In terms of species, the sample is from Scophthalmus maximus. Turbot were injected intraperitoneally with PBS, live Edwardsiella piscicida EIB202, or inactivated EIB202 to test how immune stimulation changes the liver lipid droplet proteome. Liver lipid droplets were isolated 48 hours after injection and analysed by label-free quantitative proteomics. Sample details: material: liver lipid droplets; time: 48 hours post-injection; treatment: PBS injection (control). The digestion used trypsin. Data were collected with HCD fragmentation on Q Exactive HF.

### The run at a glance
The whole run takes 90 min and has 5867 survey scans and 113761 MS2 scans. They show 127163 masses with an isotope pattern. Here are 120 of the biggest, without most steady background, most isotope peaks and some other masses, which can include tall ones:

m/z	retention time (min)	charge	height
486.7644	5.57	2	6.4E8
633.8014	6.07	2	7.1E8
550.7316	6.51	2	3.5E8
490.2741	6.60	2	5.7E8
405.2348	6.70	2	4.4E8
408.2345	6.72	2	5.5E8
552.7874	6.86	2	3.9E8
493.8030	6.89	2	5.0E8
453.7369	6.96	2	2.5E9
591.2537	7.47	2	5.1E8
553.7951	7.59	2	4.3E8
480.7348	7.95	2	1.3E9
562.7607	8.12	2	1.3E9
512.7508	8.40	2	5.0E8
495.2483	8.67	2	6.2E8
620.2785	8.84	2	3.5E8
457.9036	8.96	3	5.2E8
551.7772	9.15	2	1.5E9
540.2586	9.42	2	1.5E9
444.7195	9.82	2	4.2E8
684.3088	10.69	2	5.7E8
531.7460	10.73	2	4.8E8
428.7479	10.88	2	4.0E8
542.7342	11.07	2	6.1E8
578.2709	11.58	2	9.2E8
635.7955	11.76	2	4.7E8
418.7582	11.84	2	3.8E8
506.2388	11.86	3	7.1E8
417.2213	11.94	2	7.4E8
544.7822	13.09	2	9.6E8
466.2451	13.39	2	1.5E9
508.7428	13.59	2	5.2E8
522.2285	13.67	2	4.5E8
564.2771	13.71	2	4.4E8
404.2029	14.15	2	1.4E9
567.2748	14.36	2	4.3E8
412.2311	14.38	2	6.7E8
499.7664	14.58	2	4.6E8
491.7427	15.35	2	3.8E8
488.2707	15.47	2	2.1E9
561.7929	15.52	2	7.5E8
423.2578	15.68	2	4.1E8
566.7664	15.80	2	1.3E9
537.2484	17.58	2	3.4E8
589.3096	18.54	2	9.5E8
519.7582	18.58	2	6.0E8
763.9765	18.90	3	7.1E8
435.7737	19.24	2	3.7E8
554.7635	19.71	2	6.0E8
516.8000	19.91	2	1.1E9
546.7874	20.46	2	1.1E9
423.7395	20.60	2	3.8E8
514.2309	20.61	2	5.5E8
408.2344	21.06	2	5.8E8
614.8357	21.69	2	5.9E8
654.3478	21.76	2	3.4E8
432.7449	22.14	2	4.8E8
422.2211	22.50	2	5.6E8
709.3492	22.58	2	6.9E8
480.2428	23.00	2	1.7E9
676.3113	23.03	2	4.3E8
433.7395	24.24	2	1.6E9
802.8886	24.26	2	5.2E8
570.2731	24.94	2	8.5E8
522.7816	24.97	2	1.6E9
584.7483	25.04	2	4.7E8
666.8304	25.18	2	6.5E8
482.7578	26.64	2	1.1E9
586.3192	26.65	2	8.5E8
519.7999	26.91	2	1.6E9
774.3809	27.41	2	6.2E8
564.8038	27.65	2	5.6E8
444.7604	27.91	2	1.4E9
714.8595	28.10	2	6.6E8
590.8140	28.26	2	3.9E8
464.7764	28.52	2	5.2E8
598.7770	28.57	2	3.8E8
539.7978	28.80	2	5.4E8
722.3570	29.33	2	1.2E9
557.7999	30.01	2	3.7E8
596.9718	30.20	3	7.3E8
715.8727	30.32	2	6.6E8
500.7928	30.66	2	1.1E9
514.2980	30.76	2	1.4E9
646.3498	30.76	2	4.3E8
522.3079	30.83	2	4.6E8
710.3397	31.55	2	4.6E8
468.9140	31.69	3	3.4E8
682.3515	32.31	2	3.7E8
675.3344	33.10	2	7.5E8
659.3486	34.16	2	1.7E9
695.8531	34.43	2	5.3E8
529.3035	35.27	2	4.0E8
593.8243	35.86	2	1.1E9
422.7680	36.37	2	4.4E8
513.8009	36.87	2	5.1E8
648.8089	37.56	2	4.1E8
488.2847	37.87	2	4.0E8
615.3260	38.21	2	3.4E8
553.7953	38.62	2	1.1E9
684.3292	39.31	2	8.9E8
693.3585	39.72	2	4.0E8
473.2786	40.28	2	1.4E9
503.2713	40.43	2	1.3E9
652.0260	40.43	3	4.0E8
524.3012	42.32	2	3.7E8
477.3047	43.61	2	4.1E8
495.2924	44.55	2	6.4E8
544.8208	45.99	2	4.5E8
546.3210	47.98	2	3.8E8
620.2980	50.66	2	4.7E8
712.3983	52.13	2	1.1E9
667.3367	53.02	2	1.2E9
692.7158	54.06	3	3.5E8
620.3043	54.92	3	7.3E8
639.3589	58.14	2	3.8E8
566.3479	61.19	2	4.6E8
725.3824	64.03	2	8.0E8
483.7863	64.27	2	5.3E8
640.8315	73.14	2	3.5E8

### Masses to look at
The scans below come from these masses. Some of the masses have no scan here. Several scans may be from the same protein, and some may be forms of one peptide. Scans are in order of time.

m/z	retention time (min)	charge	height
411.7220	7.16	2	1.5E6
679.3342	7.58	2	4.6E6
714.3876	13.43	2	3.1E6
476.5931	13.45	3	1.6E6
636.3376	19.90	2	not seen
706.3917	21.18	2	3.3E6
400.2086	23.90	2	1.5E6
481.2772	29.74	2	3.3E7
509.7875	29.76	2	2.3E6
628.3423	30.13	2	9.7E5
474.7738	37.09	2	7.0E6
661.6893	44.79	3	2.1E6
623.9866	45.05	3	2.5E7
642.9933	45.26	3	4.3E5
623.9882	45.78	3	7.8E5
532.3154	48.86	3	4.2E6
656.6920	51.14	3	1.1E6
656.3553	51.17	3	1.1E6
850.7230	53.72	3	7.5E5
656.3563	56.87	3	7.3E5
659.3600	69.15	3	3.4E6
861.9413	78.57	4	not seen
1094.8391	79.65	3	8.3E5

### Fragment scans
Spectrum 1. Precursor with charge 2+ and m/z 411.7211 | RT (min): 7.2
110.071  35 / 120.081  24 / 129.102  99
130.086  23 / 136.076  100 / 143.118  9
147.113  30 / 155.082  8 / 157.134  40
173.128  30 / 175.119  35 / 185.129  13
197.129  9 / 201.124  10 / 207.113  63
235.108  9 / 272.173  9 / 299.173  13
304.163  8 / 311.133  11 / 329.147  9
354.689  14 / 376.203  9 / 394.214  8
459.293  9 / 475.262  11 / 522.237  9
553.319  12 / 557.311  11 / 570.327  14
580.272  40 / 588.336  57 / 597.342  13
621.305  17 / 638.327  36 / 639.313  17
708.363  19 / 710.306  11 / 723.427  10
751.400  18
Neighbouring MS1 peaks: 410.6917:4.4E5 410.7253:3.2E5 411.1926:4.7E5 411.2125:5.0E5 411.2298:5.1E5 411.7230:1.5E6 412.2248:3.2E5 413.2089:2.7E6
Peak labels: 147.113 (y1), 459.293 (y4), 588.336 (y5), 751.400 (y6), 376.203 (y6(2+)), 235.108 (b2), 129.102 (y1-H2O), 130.086 (y1-NH3), 570.327 (y5-H2O), 207.113 (a2), 311.133 (int. EQA-H2O), 329.147 (int. EQA), 136.076 (imm(Y))
Peptide call: AYEQALK
Reliability: secure, 98%

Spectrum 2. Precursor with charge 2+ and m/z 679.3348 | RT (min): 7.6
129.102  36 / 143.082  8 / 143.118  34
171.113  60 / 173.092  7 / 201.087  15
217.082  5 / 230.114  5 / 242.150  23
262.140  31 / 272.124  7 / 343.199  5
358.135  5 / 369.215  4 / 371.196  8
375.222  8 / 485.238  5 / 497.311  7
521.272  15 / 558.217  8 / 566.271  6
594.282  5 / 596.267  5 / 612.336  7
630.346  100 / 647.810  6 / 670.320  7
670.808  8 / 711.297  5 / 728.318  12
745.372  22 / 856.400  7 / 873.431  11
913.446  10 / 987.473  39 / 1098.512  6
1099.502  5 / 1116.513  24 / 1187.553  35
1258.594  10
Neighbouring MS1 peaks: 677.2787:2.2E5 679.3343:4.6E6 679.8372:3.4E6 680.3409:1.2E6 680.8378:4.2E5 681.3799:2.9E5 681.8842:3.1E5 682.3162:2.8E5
Peak labels: 262.140 (y2), 375.222 (y3), 630.346 (y6), 745.372 (y7), 873.431 (y8), 987.473 (y9), 1116.513 (y10), 1187.553 (y11), 594.282 (y11(2+)), 1258.594 (y12), 171.113 (b2), 242.150 (b3), 371.196 (b4), 485.238 (b5), 728.318 (b7), 612.336 (y6-H2O), 856.400 (y8-NH3), 1098.512 (y10-H2O), 596.267 (b6-NH3), 711.297 (b7-NH3), 143.118 (a2), 343.199 (a4), 143.082 (int. AA), 173.092 (int. AE-CO), 201.087 (int. AE), 272.124 (int. AAE), 358.135 (int. NQD), 369.215 (int. PGTI), 497.311 (int. PGTIK)
Peptide call: VAAENQDPGTIKD
Reliability: secure, 99%

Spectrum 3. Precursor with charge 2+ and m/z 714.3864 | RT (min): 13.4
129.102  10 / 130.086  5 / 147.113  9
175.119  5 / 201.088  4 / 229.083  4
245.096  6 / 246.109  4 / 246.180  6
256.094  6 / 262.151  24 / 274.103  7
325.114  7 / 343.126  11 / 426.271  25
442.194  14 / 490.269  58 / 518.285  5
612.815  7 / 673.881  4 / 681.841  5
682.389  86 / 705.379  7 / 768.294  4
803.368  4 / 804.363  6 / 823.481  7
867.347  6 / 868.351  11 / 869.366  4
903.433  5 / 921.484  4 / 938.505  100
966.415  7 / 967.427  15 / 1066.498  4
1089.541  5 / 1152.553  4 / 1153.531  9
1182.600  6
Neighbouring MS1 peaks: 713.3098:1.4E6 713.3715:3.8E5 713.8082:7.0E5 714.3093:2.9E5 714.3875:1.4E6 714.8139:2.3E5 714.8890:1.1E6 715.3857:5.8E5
Peak labels: 147.113 (y1), 246.180 (y2), 490.269 (y4), 823.481 (b7), 938.505 (b8), 518.285 (b9(2+)), 1182.600 (b10), 129.102 (y1-H2O), 130.086 (y1-NH3), 426.271 (y4-CH4SO), 921.484 (b8-NH3), 682.389 (precursor-CH4SO(2+)), 705.379 (precursor-H2O(2+))
Peptide call: RQPVTLQDPM[+15.9949]VK
Reliability: probable, 90%

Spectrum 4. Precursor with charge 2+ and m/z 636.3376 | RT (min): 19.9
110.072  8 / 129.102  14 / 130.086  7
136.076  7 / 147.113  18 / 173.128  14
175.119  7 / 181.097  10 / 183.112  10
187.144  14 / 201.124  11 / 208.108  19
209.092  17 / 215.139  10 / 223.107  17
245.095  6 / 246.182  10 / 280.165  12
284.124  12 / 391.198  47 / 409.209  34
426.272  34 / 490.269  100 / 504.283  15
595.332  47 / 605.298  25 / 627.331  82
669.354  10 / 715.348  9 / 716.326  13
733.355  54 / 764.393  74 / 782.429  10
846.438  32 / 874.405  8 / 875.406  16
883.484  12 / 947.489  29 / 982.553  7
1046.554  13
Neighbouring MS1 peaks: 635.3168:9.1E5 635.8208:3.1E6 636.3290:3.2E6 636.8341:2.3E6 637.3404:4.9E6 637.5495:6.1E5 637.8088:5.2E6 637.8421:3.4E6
Compared with scan 3, this peptide measures about 156.10 Da lighter. Shared peaks include that scan's y1, y2 and y4.
Peak labels: 147.113 (y1), 246.182 (y2), 490.269 (y4), 605.298 (y5), 733.355 (y6), 846.438 (y7), 947.489 (y8), 1046.554 (y9), 129.102 (y1-H2O), 130.086 (y1-NH3), 426.272 (y4-CH4SO), 669.354 (y6-CH4SO), 715.348 (y6-H2O), 716.326 (y6-NH3), 883.484 (y8-CH4SO), 982.553 (y9-CH4SO), 208.108 (b2-H2O), 209.092 (b2-NH3), 409.209 (b4-NH3), 764.393 (b7-H2O), 627.331 (precursor-H2O(2+)), 173.128 (int. VT-CO), 183.112 (int. VT-H2O), 187.144 (int. TL-CO), 201.124 (int. VT), 215.139 (int. TL), 245.095 (int. PM[+15.9949])
Peptide call: QPVTLQDPM[+15.9949]VK
Reliability: secure, 99%

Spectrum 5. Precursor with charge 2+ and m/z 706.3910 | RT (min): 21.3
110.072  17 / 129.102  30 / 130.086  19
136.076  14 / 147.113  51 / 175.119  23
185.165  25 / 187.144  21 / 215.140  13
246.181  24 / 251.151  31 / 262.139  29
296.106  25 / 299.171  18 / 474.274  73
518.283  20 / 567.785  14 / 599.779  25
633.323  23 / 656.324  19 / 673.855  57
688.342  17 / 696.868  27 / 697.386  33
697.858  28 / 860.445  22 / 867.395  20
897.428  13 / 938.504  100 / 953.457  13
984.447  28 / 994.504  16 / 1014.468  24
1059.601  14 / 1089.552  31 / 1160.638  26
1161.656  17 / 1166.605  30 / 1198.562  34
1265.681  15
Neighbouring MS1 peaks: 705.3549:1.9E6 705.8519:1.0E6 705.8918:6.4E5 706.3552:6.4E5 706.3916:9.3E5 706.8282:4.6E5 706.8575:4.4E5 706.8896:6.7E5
Relative to scan 3, this peptide measures about 15.99 Da lighter. Recurring here: scan 3's b8, b9(2+), y1 and y2. Shifted by that mass: that scan's b10 to 1166.605, y4 to 474.274.
Peak labels: 147.113 (y1), 246.181 (y2), 474.274 (y4), 938.504 (b8), 518.283 (b9(2+)), 1166.605 (b10), 129.102 (y1-H2O), 130.086 (y1-NH3), 697.386 (precursor-H2O(2+))
Peptide call: RQPVTLQDPMVK
Reliability: probable, 90%

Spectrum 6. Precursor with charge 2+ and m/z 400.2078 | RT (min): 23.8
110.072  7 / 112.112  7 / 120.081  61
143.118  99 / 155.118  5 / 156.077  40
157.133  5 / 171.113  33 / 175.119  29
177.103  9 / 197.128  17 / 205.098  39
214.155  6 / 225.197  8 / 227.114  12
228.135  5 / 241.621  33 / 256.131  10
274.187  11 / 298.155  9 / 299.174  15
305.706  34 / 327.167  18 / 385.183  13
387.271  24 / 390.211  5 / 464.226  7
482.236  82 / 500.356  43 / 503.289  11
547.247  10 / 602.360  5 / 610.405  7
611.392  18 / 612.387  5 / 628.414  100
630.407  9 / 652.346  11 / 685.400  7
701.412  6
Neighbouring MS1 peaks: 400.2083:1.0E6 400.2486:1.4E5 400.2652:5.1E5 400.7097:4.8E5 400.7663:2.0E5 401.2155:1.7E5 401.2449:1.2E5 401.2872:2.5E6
Peak labels: 156.077 (y1), 227.114 (y2), 298.155 (y3), 385.183 (y4), 482.236 (y5), 241.621 (y5(2+)), 652.346 (y7), 205.098 (b2), 464.226 (y5-H2O), 177.103 (a2), 256.131 (int. PSA), 327.167 (int. PSAA), 110.072 (imm(H)), 120.081 (imm(F))
Peptide call: FGLPSAAH
Reliability: secure, 99%

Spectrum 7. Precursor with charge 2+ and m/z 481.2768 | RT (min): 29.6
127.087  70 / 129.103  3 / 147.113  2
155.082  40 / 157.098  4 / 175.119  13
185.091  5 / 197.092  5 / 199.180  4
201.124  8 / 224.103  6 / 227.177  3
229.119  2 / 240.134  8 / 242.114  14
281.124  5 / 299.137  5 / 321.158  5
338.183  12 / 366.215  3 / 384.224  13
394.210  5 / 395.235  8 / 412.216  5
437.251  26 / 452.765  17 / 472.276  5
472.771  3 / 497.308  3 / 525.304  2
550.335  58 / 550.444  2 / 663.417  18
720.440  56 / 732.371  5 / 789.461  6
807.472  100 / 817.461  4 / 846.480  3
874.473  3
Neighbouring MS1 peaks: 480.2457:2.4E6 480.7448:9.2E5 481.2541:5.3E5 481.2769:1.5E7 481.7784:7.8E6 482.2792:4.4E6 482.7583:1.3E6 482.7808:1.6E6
Peak labels: 175.119 (y1), 338.183 (y2), 437.251 (y3), 550.335 (y4), 663.417 (y5), 720.440 (y6), 807.472 (y7), 452.765 (y8(2+)), 155.082 (b2), 242.114 (b3), 299.137 (b4), 412.216 (b5), 525.304 (b6), 321.158 (y2-NH3), 789.461 (y7-H2O), 395.235 (y7-H2O(2+)), 224.103 (b3-H2O), 281.124 (b4-H2O), 394.210 (b5-H2O), 127.087 (a2), 384.224 (a5), 497.308 (a6), 472.276 (precursor-H2O(2+)), 157.098 (int. PS-CO), 185.091 (int. PS), 199.180 (int. LL-CO), 227.177 (int. LL)
Peptide call: GPSGLLVYR
Reliability: secure, 99%

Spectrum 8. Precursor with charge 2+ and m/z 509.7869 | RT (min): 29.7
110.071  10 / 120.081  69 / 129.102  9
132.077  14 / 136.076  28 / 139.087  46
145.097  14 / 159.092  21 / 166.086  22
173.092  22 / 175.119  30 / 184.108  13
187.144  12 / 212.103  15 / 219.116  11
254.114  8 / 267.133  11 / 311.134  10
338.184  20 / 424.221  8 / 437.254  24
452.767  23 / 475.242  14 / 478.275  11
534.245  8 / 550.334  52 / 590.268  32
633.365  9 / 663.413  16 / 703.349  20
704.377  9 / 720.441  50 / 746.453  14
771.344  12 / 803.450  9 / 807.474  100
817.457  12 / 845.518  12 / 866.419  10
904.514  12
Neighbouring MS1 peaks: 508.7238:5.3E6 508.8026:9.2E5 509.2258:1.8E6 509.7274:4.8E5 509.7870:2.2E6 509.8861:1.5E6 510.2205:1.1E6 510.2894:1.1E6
Against scan 7, this peptide measures about 57.02 Da heavier. The peaks in common include that scan's y1, y2, y3, y4, y5, y6, y7 and y8(2+). Shifted by that mass: that scan's b2 to 212.103.
Peak labels: 175.119 (y1), 338.184 (y2), 437.254 (y3), 550.334 (y4), 663.413 (y5), 720.441 (y6), 807.474 (y7), 452.767 (y8(2+)), 212.103 (b2), 184.108 (a2), 136.076 (imm(Y))
Peptide call: [+57.0215]-GPSGLLVYR
Reliability: probable, 85%

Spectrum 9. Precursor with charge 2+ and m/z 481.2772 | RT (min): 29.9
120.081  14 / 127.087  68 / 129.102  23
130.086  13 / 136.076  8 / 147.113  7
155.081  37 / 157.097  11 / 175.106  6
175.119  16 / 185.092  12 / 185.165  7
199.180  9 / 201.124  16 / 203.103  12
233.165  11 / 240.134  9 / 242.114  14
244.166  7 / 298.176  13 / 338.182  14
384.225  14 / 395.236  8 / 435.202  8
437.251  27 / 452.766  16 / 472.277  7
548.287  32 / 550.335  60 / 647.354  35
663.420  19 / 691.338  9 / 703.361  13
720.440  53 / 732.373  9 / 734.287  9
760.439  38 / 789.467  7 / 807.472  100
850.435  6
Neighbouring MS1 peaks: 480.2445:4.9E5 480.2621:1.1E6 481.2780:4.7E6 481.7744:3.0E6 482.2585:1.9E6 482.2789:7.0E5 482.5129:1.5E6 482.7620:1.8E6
Same precursor as scan 7 and at about the same time. Recurring here: that scan's y1, y2, y3, y4, y5, y6, y7 and y8(2+).
Peak labels: 175.119 (y1), 338.182 (y2), 437.251 (y3), 550.335 (y4), 663.420 (y5), 720.440 (y6), 807.472 (y7), 452.766 (y8(2+)), 155.081 (b2), 242.114 (b3), 789.467 (y7-H2O), 395.236 (y7-H2O(2+)), 127.087 (a2), 472.277 (precursor-H2O(2+)), 157.097 (int. PS-CO), 185.092 (int. PS), 136.076 (imm(Y))
Peptide call: GPSGLLVYR
Reliability: secure, 99%

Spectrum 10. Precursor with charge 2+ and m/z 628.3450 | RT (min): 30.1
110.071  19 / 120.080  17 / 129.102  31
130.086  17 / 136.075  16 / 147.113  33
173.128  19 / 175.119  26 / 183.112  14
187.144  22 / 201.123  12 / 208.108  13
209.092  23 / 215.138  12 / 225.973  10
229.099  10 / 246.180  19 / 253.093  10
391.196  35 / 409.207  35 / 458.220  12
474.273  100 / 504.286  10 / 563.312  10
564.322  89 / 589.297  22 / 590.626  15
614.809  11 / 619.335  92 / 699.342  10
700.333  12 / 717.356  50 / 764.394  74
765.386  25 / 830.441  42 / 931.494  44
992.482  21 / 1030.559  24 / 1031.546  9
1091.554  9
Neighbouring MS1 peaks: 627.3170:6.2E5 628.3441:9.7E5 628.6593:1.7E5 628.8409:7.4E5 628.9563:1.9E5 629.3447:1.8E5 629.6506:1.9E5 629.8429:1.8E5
Against scan 4, this peptide measures about 15.99 Da lighter. The peaks in common include scan 4's y1 and y2. Moved by the same mass: scan 4's y4 to 474.273, y6 to 717.356, y7 to 830.441, y8 to 931.494, y9 to 1030.559.
Peak labels: 147.113 (y1), 246.180 (y2), 474.273 (y4), 589.297 (y5), 717.356 (y6), 830.441 (y7), 931.494 (y8), 1030.559 (y9), 129.102 (y1-H2O), 130.086 (y1-NH3), 699.342 (y6-H2O), 700.333 (y6-NH3), 208.108 (b2-H2O), 209.092 (b2-NH3), 409.207 (b4-NH3), 764.394 (b7-H2O), 992.482 (b9-H2O), 1091.554 (b10-H2O), 619.335 (precursor-H2O(2+)), 173.128 (int. VT-CO), 183.112 (int. VT-H2O), 187.144 (int. TL-CO), 201.123 (int. VT), 215.138 (int. TL), 229.099 (int. PM), 458.220 (int. TLQD)
Peptide call: QPVTLQDPMVK
Reliability: probable, 90%

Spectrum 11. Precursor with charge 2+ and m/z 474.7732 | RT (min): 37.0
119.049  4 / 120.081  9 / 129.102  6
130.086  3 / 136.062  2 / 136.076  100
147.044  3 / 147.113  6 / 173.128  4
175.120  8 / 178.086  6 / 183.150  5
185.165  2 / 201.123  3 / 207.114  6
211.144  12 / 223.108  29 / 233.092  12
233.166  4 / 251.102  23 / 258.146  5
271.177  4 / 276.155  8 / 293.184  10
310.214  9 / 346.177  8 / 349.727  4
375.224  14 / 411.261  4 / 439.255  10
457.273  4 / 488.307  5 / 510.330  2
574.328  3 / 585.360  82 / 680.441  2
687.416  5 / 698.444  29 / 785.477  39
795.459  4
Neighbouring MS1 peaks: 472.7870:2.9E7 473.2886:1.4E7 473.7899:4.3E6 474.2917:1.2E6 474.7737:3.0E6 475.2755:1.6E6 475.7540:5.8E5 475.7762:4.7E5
Peak labels: 147.113 (y1), 276.155 (y2), 375.224 (y3), 488.307 (y4), 585.360 (y5), 293.184 (y5(2+)), 698.444 (y6), 349.727 (y6(2+)), 785.477 (y7), 251.102 (b2), 574.328 (b5), 129.102 (y1-H2O), 130.086 (y1-NH3), 258.146 (y2-H2O), 233.092 (b2-H2O), 346.177 (b3-H2O), 223.108 (a2), 173.128 (int. SL-CO), 183.150 (int. LP-CO), 201.123 (int. SL), 211.144 (int. LP), 310.214 (int. PLV), 411.261 (int. SLPL), 439.255 (int. PLVE), 136.076 (imm(Y))
Peptide call: YSLPLVEK
Reliability: secure, 99%

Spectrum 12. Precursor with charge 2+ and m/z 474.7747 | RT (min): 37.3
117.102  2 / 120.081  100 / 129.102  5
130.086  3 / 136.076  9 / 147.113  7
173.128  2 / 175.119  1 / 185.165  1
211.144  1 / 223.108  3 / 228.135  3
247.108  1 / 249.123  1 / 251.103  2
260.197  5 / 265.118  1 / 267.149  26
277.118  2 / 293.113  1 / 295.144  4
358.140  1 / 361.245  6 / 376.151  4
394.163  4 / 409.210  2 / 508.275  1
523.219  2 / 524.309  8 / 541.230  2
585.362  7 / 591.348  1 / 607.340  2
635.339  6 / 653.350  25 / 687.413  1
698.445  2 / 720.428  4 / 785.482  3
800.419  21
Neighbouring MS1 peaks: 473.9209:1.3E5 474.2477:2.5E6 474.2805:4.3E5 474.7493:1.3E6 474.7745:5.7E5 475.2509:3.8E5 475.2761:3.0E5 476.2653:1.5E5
Same precursor as scan 11 and at about the same time. The peaks in common include that scan's b2, y1, y5, y6 and y7.
Peak labels: 147.113 (y1), 585.362 (y5), 698.445 (y6), 785.482 (y7), 251.103 (b2), 129.102 (y1-H2O), 130.086 (y1-NH3), 223.108 (a2), 136.076 (imm(Y))
Peptide call: YSLPLVEK
Reliability: probable, 90%
Further peaks fit a co-eluting peptide: FFEYTLK (2+, m/z 474.25): 260.197 (y2), 295.144 (b2), 361.245 (y3), 524.309 (y4), 653.350 (y5), 800.419 (y6)

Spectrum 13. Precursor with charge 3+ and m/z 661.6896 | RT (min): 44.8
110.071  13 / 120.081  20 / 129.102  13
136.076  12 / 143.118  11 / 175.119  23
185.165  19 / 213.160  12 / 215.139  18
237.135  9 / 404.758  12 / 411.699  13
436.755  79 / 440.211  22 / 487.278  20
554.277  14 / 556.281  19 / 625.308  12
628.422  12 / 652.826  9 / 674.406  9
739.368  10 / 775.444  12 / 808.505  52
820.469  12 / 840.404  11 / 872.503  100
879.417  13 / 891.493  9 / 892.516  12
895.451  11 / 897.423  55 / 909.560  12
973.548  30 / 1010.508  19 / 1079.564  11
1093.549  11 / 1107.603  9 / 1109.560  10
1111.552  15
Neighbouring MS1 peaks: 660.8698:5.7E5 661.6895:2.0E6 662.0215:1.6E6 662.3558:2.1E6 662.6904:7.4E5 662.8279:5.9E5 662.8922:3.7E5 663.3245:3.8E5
Peak labels: 175.119 (y1), 775.444 (y6), 872.503 (y7), 436.755 (y7(2+)), 973.548 (y8), 487.278 (y8(2+)), 237.135 (b2), 554.277 (b5), 625.308 (b6), 840.404 (b9), 897.423 (b10), 1010.508 (b11), 1111.552 (b12), 556.281 (b12(2+)), 808.505 (y7-CH4SO), 404.758 (y7-CH4SO(2+)), 411.699 (b9-H2O(2+)), 879.417 (b10-H2O), 440.211 (b10-H2O(2+)), 1093.549 (b12-H2O), 185.165 (int. LV-CO), 213.160 (int. LV), 215.139 (int. IT), 110.071 (imm(H))
Peptide call: HVGM[+15.9949]IAGGTGITPM[+15.9949]LQLVR
Reliability: secure, 99%

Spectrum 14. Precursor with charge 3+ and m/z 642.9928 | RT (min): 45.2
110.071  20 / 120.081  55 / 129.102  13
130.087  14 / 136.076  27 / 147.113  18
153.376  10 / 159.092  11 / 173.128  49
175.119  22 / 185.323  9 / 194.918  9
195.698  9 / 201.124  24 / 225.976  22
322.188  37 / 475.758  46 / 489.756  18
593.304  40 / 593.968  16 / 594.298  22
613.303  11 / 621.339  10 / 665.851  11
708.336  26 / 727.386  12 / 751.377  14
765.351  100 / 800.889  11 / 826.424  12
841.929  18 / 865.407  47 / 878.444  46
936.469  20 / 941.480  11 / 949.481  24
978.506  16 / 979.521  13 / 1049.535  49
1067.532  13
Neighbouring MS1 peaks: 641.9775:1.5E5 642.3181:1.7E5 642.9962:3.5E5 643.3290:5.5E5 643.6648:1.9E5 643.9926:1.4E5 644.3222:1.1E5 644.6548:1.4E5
Peak labels: 175.119 (y1), 322.188 (y2), 593.304 (y5), 708.336 (y6), 765.351 (y7), 878.444 (y8), 949.481 (y9), 201.124 (b2), 751.377 (b6), 865.407 (b7), 978.506 (b8), 489.756 (b8(2+)), 1049.535 (b9), 173.128 (a2), 110.071 (imm(H)), 120.081 (imm(F))
Peptide call: LSQH[+57.0215]LDNLAIGDGVDFR
Reliability: uncertain, 55%
Lower-ranked matches: LSQHLD[+57.0215]NLAIGDGVDFR (outside chance, 10%); [+57.0215]-LSQHLDNLAIGDGVDFR (outside chance, 10%)
Same sequence; the site is what is uncertain.

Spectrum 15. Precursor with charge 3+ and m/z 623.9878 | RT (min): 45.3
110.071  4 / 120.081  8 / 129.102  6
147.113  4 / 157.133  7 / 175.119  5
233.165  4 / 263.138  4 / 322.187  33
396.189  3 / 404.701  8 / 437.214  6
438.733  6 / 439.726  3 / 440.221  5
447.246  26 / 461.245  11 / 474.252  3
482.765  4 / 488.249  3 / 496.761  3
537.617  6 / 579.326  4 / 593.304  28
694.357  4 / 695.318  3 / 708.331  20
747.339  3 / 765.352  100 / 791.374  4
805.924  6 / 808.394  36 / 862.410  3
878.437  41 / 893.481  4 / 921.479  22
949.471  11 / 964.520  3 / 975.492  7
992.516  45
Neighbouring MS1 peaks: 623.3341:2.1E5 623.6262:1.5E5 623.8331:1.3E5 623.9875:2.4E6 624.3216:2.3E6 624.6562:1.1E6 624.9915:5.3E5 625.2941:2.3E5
Peak labels: 175.119 (y1), 322.187 (y2), 437.214 (y3), 593.304 (y5), 708.331 (y6), 765.352 (y7), 878.437 (y8), 439.726 (y8(2+)), 949.471 (y9), 579.326 (b5), 694.357 (b6), 808.394 (b7), 404.701 (b7(2+)), 921.479 (b8), 461.245 (b8(2+)), 992.516 (b9), 496.761 (b9(2+)), 747.339 (y7-H2O), 791.374 (b7-NH3), 396.189 (b7-NH3(2+)), 975.492 (b9-NH3), 488.249 (b9-NH3(2+)), 893.481 (a8), 964.520 (a9), 110.071 (imm(H)), 120.081 (imm(F))
Peptide call: LSQHLDNLAIGDGVDFR
Reliability: secure, 99%

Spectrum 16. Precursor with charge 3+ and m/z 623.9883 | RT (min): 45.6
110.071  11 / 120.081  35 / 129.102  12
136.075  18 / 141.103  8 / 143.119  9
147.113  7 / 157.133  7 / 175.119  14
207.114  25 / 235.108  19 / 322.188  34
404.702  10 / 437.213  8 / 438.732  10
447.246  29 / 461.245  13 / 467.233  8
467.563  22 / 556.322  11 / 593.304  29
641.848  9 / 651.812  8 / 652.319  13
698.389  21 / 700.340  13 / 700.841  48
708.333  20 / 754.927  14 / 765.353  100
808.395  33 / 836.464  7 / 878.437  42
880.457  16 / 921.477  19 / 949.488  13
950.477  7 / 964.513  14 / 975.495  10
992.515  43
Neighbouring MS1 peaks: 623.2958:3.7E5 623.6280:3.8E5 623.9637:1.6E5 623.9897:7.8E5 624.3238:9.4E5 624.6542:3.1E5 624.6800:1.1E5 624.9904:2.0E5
Same precursor as scan 15 and at about the same time. The peaks in common include that scan's b9, y1, y2, y3, y5, y6, y7 and y8.
Peak labels: 175.119 (y1), 322.188 (y2), 437.213 (y3), 593.304 (y5), 708.333 (y6), 765.353 (y7), 878.437 (y8), 808.395 (b7), 404.702 (b7(2+)), 921.477 (b8), 461.245 (b8(2+)), 992.515 (b9), 975.495 (b9-NH3), 110.071 (imm(H)), 120.081 (imm(F))
Peptide call: LSQHLDNLAIGDGVDFR
Reliability: secure, 99%

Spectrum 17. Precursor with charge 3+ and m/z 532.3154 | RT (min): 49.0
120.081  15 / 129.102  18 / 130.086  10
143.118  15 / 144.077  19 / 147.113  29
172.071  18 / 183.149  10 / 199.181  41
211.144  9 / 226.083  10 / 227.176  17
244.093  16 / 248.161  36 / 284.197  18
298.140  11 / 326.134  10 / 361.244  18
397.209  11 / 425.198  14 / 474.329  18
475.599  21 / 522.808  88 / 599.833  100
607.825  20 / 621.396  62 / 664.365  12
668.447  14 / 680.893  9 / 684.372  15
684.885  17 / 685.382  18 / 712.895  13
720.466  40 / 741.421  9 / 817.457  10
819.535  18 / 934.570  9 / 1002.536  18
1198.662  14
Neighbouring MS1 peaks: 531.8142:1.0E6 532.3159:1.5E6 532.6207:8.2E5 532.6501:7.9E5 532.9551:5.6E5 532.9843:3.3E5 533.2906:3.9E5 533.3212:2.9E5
Peak labels: 147.113 (y1), 817.457 (y7), 1002.536 (y9), 1198.662 (y11), 599.833 (y11(2+)), 684.885 (y13(2+)), 741.421 (y14(2+)), 227.176 (b2), 284.197 (b3), 129.102 (y1-H2O), 130.086 (y1-NH3), 199.181 (a2), 685.382 (y13(2+) 13C)
Peptide call: ILGLPVGQHVYLSAK
Reliability: secure, 99%

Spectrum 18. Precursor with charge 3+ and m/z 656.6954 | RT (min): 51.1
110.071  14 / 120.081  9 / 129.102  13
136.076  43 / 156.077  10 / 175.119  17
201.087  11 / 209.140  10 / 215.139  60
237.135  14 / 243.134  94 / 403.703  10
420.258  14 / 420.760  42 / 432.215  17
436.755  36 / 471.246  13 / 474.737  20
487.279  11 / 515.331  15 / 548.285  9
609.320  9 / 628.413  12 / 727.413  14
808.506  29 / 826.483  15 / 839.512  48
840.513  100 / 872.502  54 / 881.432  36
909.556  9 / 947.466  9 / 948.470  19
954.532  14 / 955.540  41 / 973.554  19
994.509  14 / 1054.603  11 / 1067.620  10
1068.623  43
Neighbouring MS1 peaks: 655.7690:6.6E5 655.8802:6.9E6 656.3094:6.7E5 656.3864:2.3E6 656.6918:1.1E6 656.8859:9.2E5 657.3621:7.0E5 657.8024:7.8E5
Peak labels: 175.119 (y1), 515.331 (y4), 628.413 (y5), 872.502 (y7), 436.755 (y7(2+)), 973.554 (y8), 487.279 (y8(2+)), 237.135 (b2), 609.320 (b6), 881.432 (b10), 994.509 (b11), 548.285 (b12(2+)), 808.506 (y7-CH4SO), 909.556 (y8-CH4SO), 955.540 (y8-H2O), 1068.623 (y9-H2O), 403.703 (b9-H2O(2+)), 432.215 (b10-H2O(2+)), 209.140 (a2), 110.071 (imm(H))
Peptide call: HVGMIAGGTGITPM[+15.9949]LQLVR via the M+1 peak
Reliability: probable, 85%

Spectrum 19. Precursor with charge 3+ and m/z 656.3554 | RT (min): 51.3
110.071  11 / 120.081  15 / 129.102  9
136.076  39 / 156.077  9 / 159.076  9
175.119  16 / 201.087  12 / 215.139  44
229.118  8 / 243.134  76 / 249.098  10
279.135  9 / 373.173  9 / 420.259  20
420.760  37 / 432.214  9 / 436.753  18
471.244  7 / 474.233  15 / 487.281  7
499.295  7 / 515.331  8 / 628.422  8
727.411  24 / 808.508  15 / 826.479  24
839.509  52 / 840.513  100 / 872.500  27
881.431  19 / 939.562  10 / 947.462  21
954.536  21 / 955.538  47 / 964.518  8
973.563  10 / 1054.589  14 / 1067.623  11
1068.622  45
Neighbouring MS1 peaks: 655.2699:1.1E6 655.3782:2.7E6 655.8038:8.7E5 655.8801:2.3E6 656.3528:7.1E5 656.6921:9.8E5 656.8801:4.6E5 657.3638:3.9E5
Against scan 13, the neutral mass is about 16.00 Da lighter. The peaks in common include scan 13's y1, y7, y7(2+), y8 and y8(2+). Moved by the same mass: that scan's b10 to 881.431.
Peak labels: 175.119 (y1), 515.331 (y4), 628.422 (y5), 872.500 (y7), 436.753 (y7(2+)), 973.563 (y8), 487.281 (y8(2+)), 881.431 (b10), 808.508 (y7-CH4SO), 955.538 (y8-H2O), 1068.622 (y9-H2O), 432.214 (b10-H2O(2+)), 110.071 (imm(H))
Peptide call: HVGMIAGGTGITPM[+15.9949]LQLVR
Reliability: probable, 90%

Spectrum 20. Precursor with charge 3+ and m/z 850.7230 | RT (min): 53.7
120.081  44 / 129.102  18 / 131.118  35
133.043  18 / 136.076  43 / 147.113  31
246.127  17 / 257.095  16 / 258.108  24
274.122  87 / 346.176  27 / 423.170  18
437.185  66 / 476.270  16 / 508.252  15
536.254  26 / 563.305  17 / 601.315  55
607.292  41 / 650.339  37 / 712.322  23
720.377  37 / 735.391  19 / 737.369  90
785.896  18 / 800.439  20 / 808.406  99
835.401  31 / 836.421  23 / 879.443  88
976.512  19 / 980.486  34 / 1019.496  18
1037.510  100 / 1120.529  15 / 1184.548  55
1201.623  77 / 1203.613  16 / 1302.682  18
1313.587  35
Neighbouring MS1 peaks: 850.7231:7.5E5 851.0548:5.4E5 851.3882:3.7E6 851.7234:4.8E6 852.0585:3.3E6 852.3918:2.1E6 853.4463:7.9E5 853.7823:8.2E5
Peak labels: none made
Peptide call: unknown
Part of the spectrum fits: LC[+57.0215]YVALDFEQEM[+15.9949]GTAASSSSLEK (3+, m/z 851.39): 147.113 (y1), 274.122 (b2), 437.185 (b3), 476.270 (y4), 536.254 (b4), 563.305 (y5), 607.292 (b5), 650.339 (y6), 720.377 (b6), 737.369 (y7), 808.406 (y8), 835.401 (b7), 879.443 (y9), 980.486 (y10), 1037.510 (y11), 1184.548 (y12), 1313.587 (y13)

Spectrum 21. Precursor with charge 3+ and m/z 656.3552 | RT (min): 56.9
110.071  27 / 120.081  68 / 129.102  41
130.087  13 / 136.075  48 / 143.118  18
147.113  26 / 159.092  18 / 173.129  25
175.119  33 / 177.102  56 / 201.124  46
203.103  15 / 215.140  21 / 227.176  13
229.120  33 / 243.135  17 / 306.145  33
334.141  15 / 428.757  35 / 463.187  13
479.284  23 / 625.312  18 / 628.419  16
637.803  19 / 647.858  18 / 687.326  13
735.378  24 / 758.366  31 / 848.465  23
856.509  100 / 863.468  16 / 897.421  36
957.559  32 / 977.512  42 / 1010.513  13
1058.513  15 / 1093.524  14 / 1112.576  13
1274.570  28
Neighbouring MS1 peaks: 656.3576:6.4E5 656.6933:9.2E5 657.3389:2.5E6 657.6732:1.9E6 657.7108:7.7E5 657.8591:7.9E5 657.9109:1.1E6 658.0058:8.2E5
Against scan 13, this peptide measures about 16.00 Da lighter. Shared peaks include that scan's b6, b10, b11 and y1. Shifted by that mass, divided by the ion's charge: that scan's y7 to 856.509, y7(2+) to 428.757, y8 to 957.559, y8(2+) to 479.284.
Peak labels: 175.119 (y1), 628.419 (y5), 856.509 (y7), 428.757 (y7(2+)), 957.559 (y8), 479.284 (y8(2+)), 625.312 (b6), 897.421 (b10), 1010.513 (b11), 110.071 (imm(H))
Peptide call: HVGM[+15.9949]IAGGTGITPMLQLVR
Reliability: probable, 90%

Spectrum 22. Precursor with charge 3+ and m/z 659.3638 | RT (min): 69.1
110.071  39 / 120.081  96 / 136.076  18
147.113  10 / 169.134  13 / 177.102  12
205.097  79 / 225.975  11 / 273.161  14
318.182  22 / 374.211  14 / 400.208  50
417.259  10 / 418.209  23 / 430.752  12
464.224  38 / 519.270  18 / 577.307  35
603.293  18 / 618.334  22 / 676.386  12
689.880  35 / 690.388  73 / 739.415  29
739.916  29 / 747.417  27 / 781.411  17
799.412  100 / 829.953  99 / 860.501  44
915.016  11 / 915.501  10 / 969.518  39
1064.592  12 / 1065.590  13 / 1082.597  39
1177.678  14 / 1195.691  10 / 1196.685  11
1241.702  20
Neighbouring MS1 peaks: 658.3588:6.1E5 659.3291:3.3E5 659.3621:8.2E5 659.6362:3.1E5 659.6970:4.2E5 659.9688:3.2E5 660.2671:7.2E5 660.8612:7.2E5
Peak labels: 418.209 (y3), 603.293 (y5), 799.412 (y7), 400.208 (y7(2+)), 969.518 (y9), 1082.597 (y10), 1195.691 (y11), 829.953 (y16(2+)), 915.016 (y18(2+)), 205.097 (b2), 318.182 (b3), 781.411 (b8), 1064.592 (b11), 1177.678 (b12), 1065.590 (y10-NH3), 177.102 (a2), 464.224 (int. PSAAH), 519.270 (int. PVGQH), 577.307 (int. PSAAHI), 618.334 (int. PVGQHV), 110.071 (imm(H)), 120.081 (imm(F)), 136.076 (imm(Y)), 1196.685 (y11 13C)
Peptide call: FGLPSAAHILGLPVGQHVY
Reliability: secure, 99%

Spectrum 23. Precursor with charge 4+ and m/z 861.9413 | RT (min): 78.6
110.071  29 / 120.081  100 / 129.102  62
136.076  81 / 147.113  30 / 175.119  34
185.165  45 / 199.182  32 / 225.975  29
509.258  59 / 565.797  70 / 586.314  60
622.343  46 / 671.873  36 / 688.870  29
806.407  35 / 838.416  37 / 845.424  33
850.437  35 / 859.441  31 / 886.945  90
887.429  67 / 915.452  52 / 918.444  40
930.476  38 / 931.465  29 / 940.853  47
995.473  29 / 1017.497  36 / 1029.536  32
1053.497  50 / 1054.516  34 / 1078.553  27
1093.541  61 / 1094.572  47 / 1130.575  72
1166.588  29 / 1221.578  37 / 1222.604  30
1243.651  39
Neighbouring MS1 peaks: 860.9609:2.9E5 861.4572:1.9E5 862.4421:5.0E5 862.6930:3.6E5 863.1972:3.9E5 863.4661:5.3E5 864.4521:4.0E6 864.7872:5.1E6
Peak labels: 147.113 (y1), 586.314 (y5), 859.441 (y7), 930.476 (y8), 1093.541 (y9), 1221.578 (y10), 838.416 (y14(2+)), 886.945 (y15(2+)), 915.452 (y16(2+)), 995.473 (y17(2+)), 918.444 (b9), 1017.497 (b10), 509.258 (b10(2+)), 1130.575 (b11), 565.797 (b11(2+)), 1243.651 (b12), 622.343 (b12(2+)), 671.873 (b13(2+)), 129.102 (y1-H2O), 110.071 (imm(H)), 136.076 (imm(Y))
Peptide call: EHLPAPSADVLIVLC[+57.0215]GPPPM[+15.9949]IQYAC[+57.0215]LPNLDK
Reliability: secure, 99%

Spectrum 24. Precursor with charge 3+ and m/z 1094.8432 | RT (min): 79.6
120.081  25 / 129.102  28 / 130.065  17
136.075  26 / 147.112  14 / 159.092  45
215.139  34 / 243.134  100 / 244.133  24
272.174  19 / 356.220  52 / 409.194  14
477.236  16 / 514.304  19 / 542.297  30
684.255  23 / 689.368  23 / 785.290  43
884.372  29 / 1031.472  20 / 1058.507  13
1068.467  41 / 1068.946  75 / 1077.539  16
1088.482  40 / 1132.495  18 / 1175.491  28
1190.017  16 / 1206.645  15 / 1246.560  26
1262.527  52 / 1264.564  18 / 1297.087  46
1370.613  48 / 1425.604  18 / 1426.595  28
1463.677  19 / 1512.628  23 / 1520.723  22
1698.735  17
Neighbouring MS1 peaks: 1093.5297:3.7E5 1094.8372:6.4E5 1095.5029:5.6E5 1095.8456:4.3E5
Peak labels: 147.112 (y1), 409.194 (y3), 684.255 (y5), 785.290 (y6), 884.372 (y7), 1175.491 (y10), 1262.527 (y11), 1425.604 (y12), 1512.628 (y13), 1068.467 (y18(2+)), 1132.495 (y19(2+)), 1190.017 (y20(2+)), 1246.560 (y21(2+)), 1297.087 (y22(2+)), 1370.613 (y23(2+)), 243.134 (b2), 356.220 (b3), 542.297 (b4), 689.368 (b5), 129.102 (y1-H2O), 215.139 (a2), 514.304 (a4), 1088.482 (precursor-H2O(3+)), 244.133 (int. DK), 477.236 (int. FTLD), 120.081 (imm(F)), 136.075 (imm(Y)), 159.092 (imm(W))
Peptide call: LELWFTLDKPPQDWSYSSGFVTC[+57.0215]DMMK via the M+1 peak
Reliability: secure, 99%

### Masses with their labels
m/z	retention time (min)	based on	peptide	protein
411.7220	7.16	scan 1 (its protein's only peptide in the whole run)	AYEQALK	Glycolipid transfer protein (A0A2U9CF98) (rests on one peptide)
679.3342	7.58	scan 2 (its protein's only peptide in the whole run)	VAAENQDPGTIKD	Cytochrome c oxidase assembly protein COX14-like (A0A6A4SWY6) (rests on one peptide)
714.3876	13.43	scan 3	RQPVTLQDPM[+15.9949]VK	NADH-cytochrome b5 reductase (A0A2U9BZR4)
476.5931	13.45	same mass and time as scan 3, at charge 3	RQPVTLQDPM[+15.9949]VK	NADH-cytochrome b5 reductase (A0A2U9BZR4)
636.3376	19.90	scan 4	QPVTLQDPM[+15.9949]VK	NADH-cytochrome b5 reductase (A0A2U9BZR4)
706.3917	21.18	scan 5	RQPVTLQDPMVK	NADH-cytochrome b5 reductase (A0A2U9BZR4)
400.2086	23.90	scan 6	FGLPSAAH	NADH-cytochrome b5 reductase (A0A2U9BZR4)
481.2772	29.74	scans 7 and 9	GPSGLLVYR	NADH-cytochrome b5 reductase (A0A2U9BZR4)
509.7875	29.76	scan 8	[+57.0215]-GPSGLLVYR	NADH-cytochrome b5 reductase (A0A2U9BZR4)
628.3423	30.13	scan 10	QPVTLQDPMVK	NADH-cytochrome b5 reductase (A0A2U9BZR4)
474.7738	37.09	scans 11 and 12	YSLPLVEK	NADH-cytochrome b5 reductase (A0A2U9BZR4)
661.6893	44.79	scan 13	HVGM[+15.9949]IAGGTGITPM[+15.9949]LQLVR	NADH-cytochrome b5 reductase (A0A2U9BZR4)
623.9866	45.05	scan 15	LSQHLDNLAIGDGVDFR	NADH-cytochrome b5 reductase (A0A2U9BZR4)
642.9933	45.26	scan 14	LSQH[+57.0215]LDNLAIGDGVDFR (uncertain)	NADH-cytochrome b5 reductase (A0A2U9BZR4), if the peptide is right
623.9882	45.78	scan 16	LSQHLDNLAIGDGVDFR	NADH-cytochrome b5 reductase (A0A2U9BZR4)
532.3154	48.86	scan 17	ILGLPVGQHVYLSAK	NADH-cytochrome b5 reductase (A0A2U9BZR4)
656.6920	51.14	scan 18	HVGMIAGGTGITPM[+15.9949]LQLVR via the M+1 peak	NADH-cytochrome b5 reductase (A0A2U9BZR4)
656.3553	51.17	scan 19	HVGMIAGGTGITPM[+15.9949]LQLVR	NADH-cytochrome b5 reductase (A0A2U9BZR4)
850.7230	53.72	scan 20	no label	-
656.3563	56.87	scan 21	HVGM[+15.9949]IAGGTGITPMLQLVR	NADH-cytochrome b5 reductase (A0A2U9BZR4)
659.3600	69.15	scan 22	FGLPSAAHILGLPVGQHVY	NADH-cytochrome b5 reductase (A0A2U9BZR4)
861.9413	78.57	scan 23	EHLPAPSADVLIVLC[+57.0215]GPPPM[+15.9949]IQYAC[+57.0215]LPNLDK	NADH-cytochrome b5 reductase (A0A2U9BZR4)
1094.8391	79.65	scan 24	LELWFTLDKPPQDWSYSSGFVTC[+57.0215]DMMK via the M+1 peak	NADH-cytochrome b5 reductase (A0A2U9BZR4)

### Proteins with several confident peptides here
- Scans 3, 4, 5, 6, 7, 8, 9, 10, 11, 12, 13, 15, 16, 17, 18, 19, 21, 22, 23 and 24: 11 peptides of NADH-cytochrome b5 reductase (F2P81_006807, A0A2U9BZR4). These scans cover residues 35-54, 66-88, 131-156, 178-196 and 237-294 of its 305 residues. Scan 14 may belong here too.